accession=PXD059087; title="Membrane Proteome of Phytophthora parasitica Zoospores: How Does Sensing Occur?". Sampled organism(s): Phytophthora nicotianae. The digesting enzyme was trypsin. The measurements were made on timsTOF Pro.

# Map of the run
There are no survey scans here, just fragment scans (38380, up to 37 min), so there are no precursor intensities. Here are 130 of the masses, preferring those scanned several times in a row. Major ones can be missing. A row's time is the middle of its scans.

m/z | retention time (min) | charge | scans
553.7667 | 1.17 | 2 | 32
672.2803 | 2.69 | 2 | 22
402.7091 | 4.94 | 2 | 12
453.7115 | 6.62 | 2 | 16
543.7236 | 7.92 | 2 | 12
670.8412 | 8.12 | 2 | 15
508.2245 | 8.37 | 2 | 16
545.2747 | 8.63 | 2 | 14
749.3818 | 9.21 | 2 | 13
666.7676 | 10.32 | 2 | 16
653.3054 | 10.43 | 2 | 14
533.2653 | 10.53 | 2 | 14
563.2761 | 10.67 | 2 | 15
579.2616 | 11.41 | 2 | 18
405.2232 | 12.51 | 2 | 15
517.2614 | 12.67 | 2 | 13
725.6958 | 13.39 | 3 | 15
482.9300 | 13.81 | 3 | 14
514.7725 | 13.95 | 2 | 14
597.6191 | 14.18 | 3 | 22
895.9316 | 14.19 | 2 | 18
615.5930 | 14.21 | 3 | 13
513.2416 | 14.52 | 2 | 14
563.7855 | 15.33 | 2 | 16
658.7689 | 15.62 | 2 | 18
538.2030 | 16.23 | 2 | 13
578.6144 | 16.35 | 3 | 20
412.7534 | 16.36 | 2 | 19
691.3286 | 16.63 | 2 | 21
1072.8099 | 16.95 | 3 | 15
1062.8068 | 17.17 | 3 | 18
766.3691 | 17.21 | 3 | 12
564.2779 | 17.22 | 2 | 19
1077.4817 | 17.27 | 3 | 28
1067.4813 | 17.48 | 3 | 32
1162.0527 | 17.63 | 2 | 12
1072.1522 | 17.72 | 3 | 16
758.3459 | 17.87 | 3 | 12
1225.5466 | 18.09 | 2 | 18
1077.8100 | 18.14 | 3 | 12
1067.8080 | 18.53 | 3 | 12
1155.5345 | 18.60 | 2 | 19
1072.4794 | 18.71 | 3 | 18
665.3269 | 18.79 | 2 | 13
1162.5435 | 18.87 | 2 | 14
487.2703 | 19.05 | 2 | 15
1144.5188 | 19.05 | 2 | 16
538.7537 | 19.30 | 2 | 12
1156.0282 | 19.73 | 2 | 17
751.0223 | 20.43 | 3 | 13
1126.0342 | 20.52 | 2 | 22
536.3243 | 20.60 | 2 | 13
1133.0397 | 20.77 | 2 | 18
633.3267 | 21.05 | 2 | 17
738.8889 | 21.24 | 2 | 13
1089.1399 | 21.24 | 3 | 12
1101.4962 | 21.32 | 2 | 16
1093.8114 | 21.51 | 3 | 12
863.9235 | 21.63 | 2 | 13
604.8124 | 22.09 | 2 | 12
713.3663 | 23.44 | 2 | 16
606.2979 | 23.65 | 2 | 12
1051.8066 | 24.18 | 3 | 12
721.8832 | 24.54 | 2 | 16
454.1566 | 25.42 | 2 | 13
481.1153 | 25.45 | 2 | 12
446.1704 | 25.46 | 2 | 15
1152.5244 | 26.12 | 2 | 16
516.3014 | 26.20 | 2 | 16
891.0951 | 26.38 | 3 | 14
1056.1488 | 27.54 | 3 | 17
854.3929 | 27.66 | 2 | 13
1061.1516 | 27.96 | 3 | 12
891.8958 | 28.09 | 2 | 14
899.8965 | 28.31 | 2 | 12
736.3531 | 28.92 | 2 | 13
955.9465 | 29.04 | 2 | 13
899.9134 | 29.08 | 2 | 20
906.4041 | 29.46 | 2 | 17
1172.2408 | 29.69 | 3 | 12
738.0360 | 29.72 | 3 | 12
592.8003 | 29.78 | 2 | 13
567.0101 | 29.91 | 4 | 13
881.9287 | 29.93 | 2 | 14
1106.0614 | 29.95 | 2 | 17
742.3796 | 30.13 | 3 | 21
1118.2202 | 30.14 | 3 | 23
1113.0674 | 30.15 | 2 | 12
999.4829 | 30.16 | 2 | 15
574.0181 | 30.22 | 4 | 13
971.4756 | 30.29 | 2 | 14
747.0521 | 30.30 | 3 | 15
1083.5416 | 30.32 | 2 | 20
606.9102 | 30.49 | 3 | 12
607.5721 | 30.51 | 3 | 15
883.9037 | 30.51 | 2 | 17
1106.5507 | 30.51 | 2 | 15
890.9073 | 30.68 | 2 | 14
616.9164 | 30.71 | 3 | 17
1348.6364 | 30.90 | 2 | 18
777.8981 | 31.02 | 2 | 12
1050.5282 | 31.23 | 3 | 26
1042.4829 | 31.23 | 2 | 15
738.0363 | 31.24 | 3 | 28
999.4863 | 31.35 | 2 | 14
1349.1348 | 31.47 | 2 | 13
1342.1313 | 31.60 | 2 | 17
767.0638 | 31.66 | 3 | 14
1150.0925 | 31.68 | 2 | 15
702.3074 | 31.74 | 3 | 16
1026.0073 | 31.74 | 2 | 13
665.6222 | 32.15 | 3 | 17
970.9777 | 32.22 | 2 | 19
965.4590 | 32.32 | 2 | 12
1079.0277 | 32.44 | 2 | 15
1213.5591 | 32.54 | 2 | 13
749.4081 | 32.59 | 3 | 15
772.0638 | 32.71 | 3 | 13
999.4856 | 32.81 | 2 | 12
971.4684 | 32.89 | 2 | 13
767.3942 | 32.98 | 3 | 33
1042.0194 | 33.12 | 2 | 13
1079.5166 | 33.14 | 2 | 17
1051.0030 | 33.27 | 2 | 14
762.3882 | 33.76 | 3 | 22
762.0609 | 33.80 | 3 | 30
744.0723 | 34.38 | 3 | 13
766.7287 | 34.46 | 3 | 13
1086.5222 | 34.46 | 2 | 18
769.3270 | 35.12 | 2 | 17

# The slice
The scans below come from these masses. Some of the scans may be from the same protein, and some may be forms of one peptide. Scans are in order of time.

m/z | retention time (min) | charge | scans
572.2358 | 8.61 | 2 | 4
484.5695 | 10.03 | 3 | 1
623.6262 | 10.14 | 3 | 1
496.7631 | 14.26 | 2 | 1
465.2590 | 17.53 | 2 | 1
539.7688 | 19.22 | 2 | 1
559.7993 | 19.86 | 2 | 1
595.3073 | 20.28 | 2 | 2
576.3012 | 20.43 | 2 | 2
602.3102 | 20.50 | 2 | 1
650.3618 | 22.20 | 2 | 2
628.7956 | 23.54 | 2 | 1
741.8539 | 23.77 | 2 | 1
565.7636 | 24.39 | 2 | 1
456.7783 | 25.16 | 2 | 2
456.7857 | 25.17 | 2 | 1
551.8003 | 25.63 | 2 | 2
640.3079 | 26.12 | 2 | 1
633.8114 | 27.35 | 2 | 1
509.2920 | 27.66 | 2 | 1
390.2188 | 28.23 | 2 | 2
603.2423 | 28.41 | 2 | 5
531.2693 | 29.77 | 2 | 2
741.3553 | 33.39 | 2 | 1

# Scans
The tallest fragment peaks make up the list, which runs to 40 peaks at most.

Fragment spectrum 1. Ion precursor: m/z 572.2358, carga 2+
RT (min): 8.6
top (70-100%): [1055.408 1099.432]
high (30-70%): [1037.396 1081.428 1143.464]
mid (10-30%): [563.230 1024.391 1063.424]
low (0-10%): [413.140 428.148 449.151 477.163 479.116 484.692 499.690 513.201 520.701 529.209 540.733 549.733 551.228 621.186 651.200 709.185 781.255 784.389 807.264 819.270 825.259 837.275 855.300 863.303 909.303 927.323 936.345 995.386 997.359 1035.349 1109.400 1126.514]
Top hit: none found

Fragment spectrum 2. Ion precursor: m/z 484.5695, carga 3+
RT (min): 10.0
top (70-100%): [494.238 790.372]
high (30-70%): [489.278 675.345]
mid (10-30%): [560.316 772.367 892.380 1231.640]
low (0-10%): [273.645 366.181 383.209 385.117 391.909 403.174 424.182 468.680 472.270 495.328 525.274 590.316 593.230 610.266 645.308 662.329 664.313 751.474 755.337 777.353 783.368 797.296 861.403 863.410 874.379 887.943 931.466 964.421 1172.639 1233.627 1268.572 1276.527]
Top hit: IHDQPADDANSLR (99%)
Fragment ions:
ion	m/z
y4	489.278
y5	560.316
y6	675.345
y7	790.372
y8	861.403
b3	366.181
b4	494.238
b6	662.329
b7	777.353
b8	892.380
y7-18	772.367
b6-17	645.308
b8-18	874.379

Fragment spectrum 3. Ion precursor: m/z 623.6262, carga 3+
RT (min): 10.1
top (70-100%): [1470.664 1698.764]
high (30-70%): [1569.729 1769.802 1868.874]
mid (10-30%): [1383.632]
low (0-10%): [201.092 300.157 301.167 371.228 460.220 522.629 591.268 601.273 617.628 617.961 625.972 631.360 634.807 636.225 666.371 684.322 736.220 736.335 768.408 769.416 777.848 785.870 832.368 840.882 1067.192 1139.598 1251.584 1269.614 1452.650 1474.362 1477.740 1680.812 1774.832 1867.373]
Top hit: VAEVSDEDQQHTLQNR (99%)
Fragment ions:
ion	m/z
y5	631.360
y6	768.408
y10^2	634.807
y11	1383.632
y12	1470.664
y13	1569.729
y14	1698.764
y15	1769.802
b3	300.157
b6	601.273
b13	1452.650
y10-17	1251.584
y14-18^2	840.882
precursor-18^3	617.628
precursor-17^3	617.961
precursor	1868.874

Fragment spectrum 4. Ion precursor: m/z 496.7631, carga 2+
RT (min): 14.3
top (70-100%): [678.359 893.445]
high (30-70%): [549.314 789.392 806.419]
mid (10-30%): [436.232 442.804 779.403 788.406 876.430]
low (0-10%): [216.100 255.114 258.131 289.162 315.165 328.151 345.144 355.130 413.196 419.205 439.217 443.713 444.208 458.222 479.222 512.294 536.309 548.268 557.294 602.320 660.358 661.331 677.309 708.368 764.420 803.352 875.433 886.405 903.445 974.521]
Top hit: VSQEIFNR (99%)
Fragment ions:
ion	m/z
y2	289.162
y3	436.232
y4	549.314
y5	678.359
y6	806.419
y7	893.445
b3	315.165
b4	444.208
b5	557.294
y3-17	419.205
y5-18	660.358
y5-17	661.331
y6-18	788.406
y6-17	789.392
y7-18	875.433
y7-17	876.430
int(SQ)	216.100
int(SQEI)	458.222

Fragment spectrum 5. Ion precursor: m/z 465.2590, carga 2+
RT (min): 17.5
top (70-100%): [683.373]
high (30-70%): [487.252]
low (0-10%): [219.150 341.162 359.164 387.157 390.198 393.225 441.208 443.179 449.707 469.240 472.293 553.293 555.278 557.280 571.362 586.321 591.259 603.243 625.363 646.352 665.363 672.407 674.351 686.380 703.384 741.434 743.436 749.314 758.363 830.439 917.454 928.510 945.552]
Top hit: VFPVPGGEK (99%)
Fragment ions:
ion	m/z
y4	390.198
y5	487.252
y6	586.321
y7	683.373
y8	830.439
y5-18	469.240
y7-18	665.363
a2	219.150

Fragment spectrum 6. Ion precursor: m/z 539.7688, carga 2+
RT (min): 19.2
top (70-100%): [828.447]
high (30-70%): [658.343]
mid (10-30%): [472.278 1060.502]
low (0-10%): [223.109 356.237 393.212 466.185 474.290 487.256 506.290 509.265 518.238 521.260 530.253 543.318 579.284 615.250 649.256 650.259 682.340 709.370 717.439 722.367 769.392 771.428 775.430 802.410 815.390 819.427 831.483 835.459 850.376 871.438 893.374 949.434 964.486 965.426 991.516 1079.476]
Top hit: SYGIDAPEVK (90%)
Fragment ions:
ion	m/z
y4	472.278
y5	543.318
y6	658.343
y7	771.428
y8	828.447
y9	991.516
y9-18^2	487.256
a2	223.109

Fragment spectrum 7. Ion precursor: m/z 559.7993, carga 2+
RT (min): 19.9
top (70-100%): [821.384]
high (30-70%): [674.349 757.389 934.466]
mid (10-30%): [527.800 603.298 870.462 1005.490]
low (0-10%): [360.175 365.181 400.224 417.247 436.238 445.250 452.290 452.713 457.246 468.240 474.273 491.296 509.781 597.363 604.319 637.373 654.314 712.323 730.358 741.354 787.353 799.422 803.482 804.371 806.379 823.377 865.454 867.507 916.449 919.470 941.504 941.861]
Top hit: IAIM(+15.99)AEGELR (99%)
Fragment ions:
ion	m/z
y3	417.247
y4	474.273
y6	674.349
y7	821.384
y8	934.466
y9	1005.490
b4	445.250
y3-17	400.224
y4-17	457.246
y7-64	757.389
y7-17	804.371
y8-18	916.449
y9-64	941.504
b5-64	452.290
precursor-64^2	527.800

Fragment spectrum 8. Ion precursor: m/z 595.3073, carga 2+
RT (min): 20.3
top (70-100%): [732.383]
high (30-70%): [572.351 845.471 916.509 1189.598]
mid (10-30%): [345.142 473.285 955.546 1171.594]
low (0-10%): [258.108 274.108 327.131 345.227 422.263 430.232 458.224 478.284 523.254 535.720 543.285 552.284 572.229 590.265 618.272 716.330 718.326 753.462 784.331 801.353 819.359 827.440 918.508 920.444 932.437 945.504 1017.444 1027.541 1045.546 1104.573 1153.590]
Top hit: SGEALC(+57.02)VQGLR (99%)
Fragment ions:
ion	m/z
y3	345.227
y4	473.285
y5	572.351
y6	732.383
y7	845.471
y8	916.509
y9	1045.546
b3	274.108
b4	345.142
b5	458.224
y9-18	1027.541
b4-18	327.131
a5	430.232
precursor	1189.598
int(GEA)	258.108

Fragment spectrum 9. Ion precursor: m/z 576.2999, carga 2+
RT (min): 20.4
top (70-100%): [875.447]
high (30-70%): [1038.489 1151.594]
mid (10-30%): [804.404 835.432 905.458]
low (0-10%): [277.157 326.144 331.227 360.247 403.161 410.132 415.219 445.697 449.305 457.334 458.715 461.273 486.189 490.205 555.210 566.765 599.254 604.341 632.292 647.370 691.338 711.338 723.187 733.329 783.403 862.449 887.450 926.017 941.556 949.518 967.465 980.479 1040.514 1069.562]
Top hit: IYALDDVSQK (90%)
Fragment ions:
ion	m/z
y7	804.404
y8	875.447
b2	277.157
b4	461.273
b6	691.338
precursor	1151.594

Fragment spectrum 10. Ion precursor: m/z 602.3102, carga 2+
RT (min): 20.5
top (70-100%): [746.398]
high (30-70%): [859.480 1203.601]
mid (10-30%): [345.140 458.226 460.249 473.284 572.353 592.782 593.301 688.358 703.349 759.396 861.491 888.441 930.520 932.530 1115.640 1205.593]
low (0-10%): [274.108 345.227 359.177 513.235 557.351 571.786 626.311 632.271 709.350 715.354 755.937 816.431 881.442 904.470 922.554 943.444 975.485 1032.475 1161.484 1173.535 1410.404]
Relative to scan 8, this peptide measures about 14.01 Da heavier. Recurring here: scan 8's b4, b5, y3, y4 and y5. Shifted by that mass: scan 8's y6 to 746.398, y7 to 859.480, y8 to 930.520.
Top hit: SGEALC(+71.04)VQGLR (90%)
Fragment ions:
ion	m/z
y3	345.227
y4	473.284
y5	572.353
y6	746.398
y7	859.480
y8	930.520
b4	345.140
b5	458.226
b6	632.271
precursor-18^2	593.301
int(ALC(+71.04))	359.177

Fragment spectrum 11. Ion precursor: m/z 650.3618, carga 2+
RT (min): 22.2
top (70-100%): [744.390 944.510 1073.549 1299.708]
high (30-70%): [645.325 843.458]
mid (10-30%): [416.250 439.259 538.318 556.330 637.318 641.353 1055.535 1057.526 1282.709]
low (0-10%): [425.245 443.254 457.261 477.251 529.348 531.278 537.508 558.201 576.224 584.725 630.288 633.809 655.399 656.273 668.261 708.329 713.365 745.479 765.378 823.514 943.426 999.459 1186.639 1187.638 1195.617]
Top hit: LLETVVNDPATK (99%)
Fragment ions:
ion	m/z
y4	416.250
y5	531.278
y6	645.325
y7	744.390
y8	843.458
y9	944.510
y10	1073.549
y11	1186.639
b4	457.261
b5	556.330
b6	655.399
y10-18	1055.535
b4-18	439.259
b5-18	538.318
precursor-18^2	641.353
int(LETV)	443.254

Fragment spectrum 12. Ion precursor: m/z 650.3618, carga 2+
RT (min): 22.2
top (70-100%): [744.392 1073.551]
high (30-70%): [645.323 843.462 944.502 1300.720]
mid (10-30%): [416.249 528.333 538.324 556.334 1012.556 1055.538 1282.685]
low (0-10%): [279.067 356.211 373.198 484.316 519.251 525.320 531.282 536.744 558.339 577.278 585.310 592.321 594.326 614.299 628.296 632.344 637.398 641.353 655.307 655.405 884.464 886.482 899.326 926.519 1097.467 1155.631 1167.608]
The same precursor as scan 11 and at about the same time. Recurring here: scan 11's b6, y4, y5, y6, y7, y8, y9 and y10.
Top hit: LLETVVNDPATK (99%)
Fragment ions:
ion	m/z
y4	416.249
y5	531.282
y6	645.323
y7	744.392
y8	843.462
y9	944.502
y10	1073.551
b3	356.211
b5	556.334
b6	655.405
b8	884.464
y6-17	628.296
y10-18	1055.538
y11-17^2	585.310
b5-18	538.324
b6-18	637.398
precursor-18^2	641.353

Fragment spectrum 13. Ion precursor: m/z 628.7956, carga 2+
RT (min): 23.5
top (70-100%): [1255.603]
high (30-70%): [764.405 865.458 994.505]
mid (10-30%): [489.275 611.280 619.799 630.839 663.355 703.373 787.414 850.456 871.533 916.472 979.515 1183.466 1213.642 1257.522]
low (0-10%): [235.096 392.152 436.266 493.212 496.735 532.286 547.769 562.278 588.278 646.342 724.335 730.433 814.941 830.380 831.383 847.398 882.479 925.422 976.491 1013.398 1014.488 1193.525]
Top hit: DFETTQNFVR (90%)
Fragment ions:
ion	m/z
y5	663.355
y6	764.405
y7	865.458
y8	994.505
b3	392.152
y5-17	646.342
y8-18	976.491
y9-18^2	562.278
precursor-18^2	619.799

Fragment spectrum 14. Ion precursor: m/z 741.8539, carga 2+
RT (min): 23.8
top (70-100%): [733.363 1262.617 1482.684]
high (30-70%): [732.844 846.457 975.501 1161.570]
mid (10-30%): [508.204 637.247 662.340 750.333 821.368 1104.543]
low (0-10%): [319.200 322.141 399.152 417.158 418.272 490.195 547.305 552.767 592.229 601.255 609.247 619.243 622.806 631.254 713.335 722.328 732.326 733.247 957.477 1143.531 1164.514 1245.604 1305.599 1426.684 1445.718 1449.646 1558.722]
Top hit: GYTGEELADEVTAK (99%)
Fragment ions:
ion	m/z
y3	319.200
y4	418.272
y5	547.305
y6	662.340
y7	733.363
y8	846.457
y9	975.501
y10	1104.543
y10^2	552.767
y11	1161.570
y12	1262.617
y13^2	713.335
b3	322.141
b5	508.204
b6	637.247
b7	750.333
b8	821.368
b11	1164.514
y9-18	957.477
y11-18	1143.531
y12-17	1245.604
y12-18^2	622.806
b5-18	490.195
b6-18	619.243
b7-18	732.326
precursor-18^2	732.844

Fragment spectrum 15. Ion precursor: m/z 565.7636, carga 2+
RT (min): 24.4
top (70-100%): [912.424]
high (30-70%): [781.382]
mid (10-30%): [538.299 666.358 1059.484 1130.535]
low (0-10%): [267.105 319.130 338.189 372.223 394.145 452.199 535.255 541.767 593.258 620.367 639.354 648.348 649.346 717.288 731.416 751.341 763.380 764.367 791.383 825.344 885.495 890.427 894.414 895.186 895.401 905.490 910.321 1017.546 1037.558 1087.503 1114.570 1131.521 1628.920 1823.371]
Top hit: AFMDQSLYR (90%)
Fragment ions:
ion	m/z
y4	538.299
y5	666.358
y6	781.382
y7	912.424
y8	1059.484
y5-18	648.348
y6-18	763.380
y6-17	764.367
y7-18	894.414
y7-17	895.401
precursor	1130.535
int(FMD)	394.145

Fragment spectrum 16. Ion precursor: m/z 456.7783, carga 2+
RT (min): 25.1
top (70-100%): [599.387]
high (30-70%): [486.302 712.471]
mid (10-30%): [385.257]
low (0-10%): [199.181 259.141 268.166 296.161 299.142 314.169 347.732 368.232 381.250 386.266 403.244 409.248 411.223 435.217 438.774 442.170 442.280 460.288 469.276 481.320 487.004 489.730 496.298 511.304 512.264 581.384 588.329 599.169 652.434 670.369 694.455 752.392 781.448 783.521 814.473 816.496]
Top hit: EALLTPLR (99%)
Fragment ions:
ion	m/z
y3	385.257
y4	486.302
y5	599.387
y6	712.471
y7	783.521
b3	314.169
y3-17	368.232
y4-17	469.276
y5-18	581.384
y6-18	694.455
y6-18^2	347.732
b3-18	296.161
b4-18	409.248

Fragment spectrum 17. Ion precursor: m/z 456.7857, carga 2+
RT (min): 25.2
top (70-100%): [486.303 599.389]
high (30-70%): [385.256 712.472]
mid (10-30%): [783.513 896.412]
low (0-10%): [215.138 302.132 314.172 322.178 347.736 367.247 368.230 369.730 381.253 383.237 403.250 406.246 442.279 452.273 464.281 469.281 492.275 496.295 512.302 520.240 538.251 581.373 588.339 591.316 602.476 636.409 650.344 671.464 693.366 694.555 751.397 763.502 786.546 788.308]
The same precursor as scan 16 and at about the same time. The peaks in common include scan 16's b3, y3, y4, y5, y6 and y7.
Top hit: EALLTPLR (90%)
Fragment ions:
ion	m/z
y3	385.256
y4	486.303
y5	599.389
y6	712.472
y7	783.513
b3	314.172
y3-18	367.247
y3-17	368.230
y4-17	469.281
y5-18	581.373
y6-18^2	347.736
int(LT)	215.138

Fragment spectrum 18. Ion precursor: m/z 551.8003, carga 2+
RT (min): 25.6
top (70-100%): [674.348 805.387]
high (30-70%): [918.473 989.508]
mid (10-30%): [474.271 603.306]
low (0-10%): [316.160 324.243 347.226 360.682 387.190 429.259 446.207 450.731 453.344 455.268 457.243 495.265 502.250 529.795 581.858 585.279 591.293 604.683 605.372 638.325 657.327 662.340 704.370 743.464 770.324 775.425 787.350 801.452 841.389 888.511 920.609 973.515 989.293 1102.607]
Against scan 7, the neutral mass is about 16.00 Da lighter. The peaks in common include that scan's y4 and y6. Shifted by that mass: that scan's b4 to 429.259, y7 to 805.387, y8 to 918.473, y9 to 989.508.
Top hit: IAIMAEGELR (99%)
Fragment ions:
ion	m/z
y4	474.271
y5	603.306
y6	674.348
y7	805.387
y8	918.473
y9	989.508
y9^2	495.265
b4	429.259
y4-17	457.243
y6-17	657.327
y8-18^2	450.731

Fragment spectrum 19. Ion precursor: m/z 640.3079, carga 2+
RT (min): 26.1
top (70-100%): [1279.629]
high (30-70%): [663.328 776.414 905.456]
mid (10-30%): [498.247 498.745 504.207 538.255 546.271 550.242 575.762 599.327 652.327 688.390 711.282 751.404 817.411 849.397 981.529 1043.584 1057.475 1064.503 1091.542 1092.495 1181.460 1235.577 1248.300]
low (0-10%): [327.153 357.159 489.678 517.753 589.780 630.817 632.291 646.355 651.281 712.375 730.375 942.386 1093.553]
Top hit: STWEILM(+15.99)NNR (99%)
Fragment ions:
ion	m/z
y4	550.242
y5	663.328
y6	776.414
y7	905.456
y8	1091.542
y8^2	546.271
b4	504.207
b6	730.375
y5-64	599.327
b3-18	357.159
b6-18	712.375

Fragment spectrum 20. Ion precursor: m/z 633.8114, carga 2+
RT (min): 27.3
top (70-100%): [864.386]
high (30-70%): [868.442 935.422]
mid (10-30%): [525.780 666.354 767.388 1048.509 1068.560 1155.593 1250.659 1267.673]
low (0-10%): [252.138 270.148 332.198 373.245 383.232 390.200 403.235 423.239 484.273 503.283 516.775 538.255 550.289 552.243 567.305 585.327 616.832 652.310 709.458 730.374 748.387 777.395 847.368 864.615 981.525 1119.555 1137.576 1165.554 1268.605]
Top hit: FAIAPDNDFTR (99%)
Fragment ions:
ion	m/z
y3	423.239
y4	538.255
y5	652.310
y7	864.386
y8	935.422
y9	1048.509
y10	1119.555
b3	332.198
b4	403.235
y7-17	847.368

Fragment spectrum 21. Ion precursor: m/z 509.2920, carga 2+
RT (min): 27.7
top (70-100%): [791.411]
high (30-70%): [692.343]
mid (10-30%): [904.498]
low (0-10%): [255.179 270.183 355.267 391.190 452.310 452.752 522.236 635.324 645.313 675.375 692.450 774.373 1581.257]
Top hit: ILVGLMSER (99%)
Fragment ions:
ion	m/z
y4	522.236
y5	635.324
y6	692.343
y7	791.411
y8	904.498
y8^2	452.752
int(LVG)	270.183

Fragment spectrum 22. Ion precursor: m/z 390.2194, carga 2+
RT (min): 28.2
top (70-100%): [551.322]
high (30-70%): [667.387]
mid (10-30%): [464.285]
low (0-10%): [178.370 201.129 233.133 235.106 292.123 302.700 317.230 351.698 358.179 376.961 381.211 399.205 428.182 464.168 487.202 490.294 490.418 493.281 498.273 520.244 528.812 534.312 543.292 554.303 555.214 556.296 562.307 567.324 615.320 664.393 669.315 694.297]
Top hit: DLSFGLK (50%)
Fragment ions:
ion	m/z
y4	464.285
y5	551.322
y6	664.393
b5	520.244
b6-18	615.320
precursor-18^2	381.211
int(SF)	235.106

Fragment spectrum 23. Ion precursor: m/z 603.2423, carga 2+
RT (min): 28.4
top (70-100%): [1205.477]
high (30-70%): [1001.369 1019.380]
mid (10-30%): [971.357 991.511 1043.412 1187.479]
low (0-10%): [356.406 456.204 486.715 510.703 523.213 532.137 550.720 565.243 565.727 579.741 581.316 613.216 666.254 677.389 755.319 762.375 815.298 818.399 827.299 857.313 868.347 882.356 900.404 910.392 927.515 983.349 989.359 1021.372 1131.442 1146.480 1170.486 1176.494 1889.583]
Top hit: unassigned

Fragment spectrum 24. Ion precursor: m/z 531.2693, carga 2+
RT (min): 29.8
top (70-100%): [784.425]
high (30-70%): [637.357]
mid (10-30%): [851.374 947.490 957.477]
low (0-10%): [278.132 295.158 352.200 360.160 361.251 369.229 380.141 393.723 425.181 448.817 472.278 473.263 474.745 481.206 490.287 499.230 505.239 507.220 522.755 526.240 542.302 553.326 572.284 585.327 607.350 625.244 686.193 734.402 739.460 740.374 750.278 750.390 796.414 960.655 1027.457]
Top hit: NYFFETIK (99%)
Fragment ions:
ion	m/z
y4	490.287
y5	637.357
y6	784.425
y7	947.490
b3	425.181
y4-18	472.278
y4-17	473.263
precursor-17^2	522.755

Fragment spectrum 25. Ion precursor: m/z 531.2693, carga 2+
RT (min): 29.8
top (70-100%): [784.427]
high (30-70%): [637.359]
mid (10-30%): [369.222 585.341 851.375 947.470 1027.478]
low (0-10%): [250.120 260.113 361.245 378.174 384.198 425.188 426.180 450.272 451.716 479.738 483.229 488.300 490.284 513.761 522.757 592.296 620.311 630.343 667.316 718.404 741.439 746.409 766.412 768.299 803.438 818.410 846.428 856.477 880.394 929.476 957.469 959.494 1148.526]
The same precursor as scan 24 and at about the same time. Shared peaks include that scan's b3, y4, y5, y6 and y7.
Top hit: NYFFETIK (99%)
Fragment ions:
ion	m/z
y3	361.245
y4	490.284
y5	637.359
y6	784.427
y7	947.470
b3	425.188
y6-18	766.412
y6-17^2	384.198
y7-18	929.476
a2	250.120
precursor-17^2	522.757

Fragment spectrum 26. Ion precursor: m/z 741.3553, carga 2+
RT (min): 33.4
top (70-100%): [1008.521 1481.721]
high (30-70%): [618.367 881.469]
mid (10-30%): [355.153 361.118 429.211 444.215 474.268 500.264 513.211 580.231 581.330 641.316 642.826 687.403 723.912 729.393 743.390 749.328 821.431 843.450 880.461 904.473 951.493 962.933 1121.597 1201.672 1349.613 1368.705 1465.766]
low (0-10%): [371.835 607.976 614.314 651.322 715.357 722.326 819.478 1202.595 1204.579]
Top hit: EAC(+57.02)LGAFDKPINF (99%)
Fragment ions:
ion	m/z
y5	618.367
y7	880.461
y8	951.493
y9	1008.521
y10	1121.597
y11^2	641.316
b3	361.118
b7	749.328
b11	1202.595
b5-18	513.211

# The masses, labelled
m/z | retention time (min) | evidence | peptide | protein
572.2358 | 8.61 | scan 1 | unassigned | -
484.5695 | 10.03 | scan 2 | IHDQPADDANSLR | ABC transporter domain-containing protein (W2NIB9)
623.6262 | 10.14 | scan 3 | VAEVSDEDQQHTLQNR | ABC transporter domain-containing protein (W2NIB9)
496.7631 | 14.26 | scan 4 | VSQEIFNR | ABC transporter domain-containing protein (W2NIB9)
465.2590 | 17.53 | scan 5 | VFPVPGGEK | ABC transporter domain-containing protein (W2NIB9)
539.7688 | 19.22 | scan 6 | SYGIDAPEVK | Dihydrolipoyl dehydrogenase (W2L0G4)
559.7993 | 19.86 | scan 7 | IAIM(+15.99)AEGELR | ABC transporter domain-containing protein (W2NIB9)
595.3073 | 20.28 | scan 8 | SGEALC(+57.02)VQGLR | ABC transporter domain-containing protein (W2NIB9)
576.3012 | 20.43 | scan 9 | IYALDDVSQK | phosphatidylinositol 3-kinase (A0A0W8CZ19)
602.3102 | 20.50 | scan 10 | SGEALC(+71.04)VQGLR | ABC transporter domain-containing protein (W2NIB9)
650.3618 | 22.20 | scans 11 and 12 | LLETVVNDPATK | ABC transporter domain-containing protein (W2NIB9)
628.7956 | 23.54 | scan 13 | DFETTQNFVR | phosphatidylinositol 3-kinase (A0A0W8CZ19)
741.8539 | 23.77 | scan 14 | GYTGEELADEVTAK | ABC transporter domain-containing protein (W2NIB9)
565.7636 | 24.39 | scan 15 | AFMDQSLYR | ABC transporter domain-containing protein (W2NIB9)
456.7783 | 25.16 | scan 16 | EALLTPLR | ABC transporter domain-containing protein (W2NIB9)
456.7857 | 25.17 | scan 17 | EALLTPLR | ABC transporter domain-containing protein (W2NIB9)
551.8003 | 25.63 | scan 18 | IAIMAEGELR | ABC transporter domain-containing protein (W2NIB9)
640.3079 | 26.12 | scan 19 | STWEILM(+15.99)NNR | ABC transporter domain-containing protein (W2NIB9)
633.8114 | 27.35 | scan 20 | FAIAPDNDFTR | ABC transporter domain-containing protein (W2NIB9)
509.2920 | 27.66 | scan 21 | ILVGLMSER | ABC transporter domain-containing protein (W2NIB9)
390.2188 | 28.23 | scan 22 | DLSFGLK (only a guess) | ABC transporter domain-containing protein (W2NIB9), if the peptide is right
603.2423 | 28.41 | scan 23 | unassigned | -
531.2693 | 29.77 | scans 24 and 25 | NYFFETIK | ABC transporter domain-containing protein (W2NIB9)
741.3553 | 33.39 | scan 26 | EAC(+57.02)LGAFDKPINF | Dihydrolipoyl dehydrogenase (W2L0G4)

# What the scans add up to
- Scans 2, 3, 4, 5, 7, 8, 10, 11, 12, 14, 15, 16, 17, 18, 19, 20, 21, 24 and 25: 14 peptides of ABC transporter domain-containing protein (L914_07844, W2NIB9). These scans cover residues 165-183, 352-363, 389-396, 443-451, 684-694, 696-704, 793-806, 860-869, 891-900, 997-1012, 1191-1198, 1241-1249 and 1902-1914 of its 1983 residues. Scan 22 may belong here too.
- Scans 6 and 26: 2 peptides of Dihydrolipoyl dehydrogenase (L917_10500, W2L0G4). These scans cover residues 114-123 and 503-515 of its 515 residues.
- Scans 9 and 13: 2 peptides of phosphatidylinositol 3-kinase (AM587_10007766, A0A0W8CZ19). These scans cover residues 317-326 and 1113-1122 of its 1281 residues.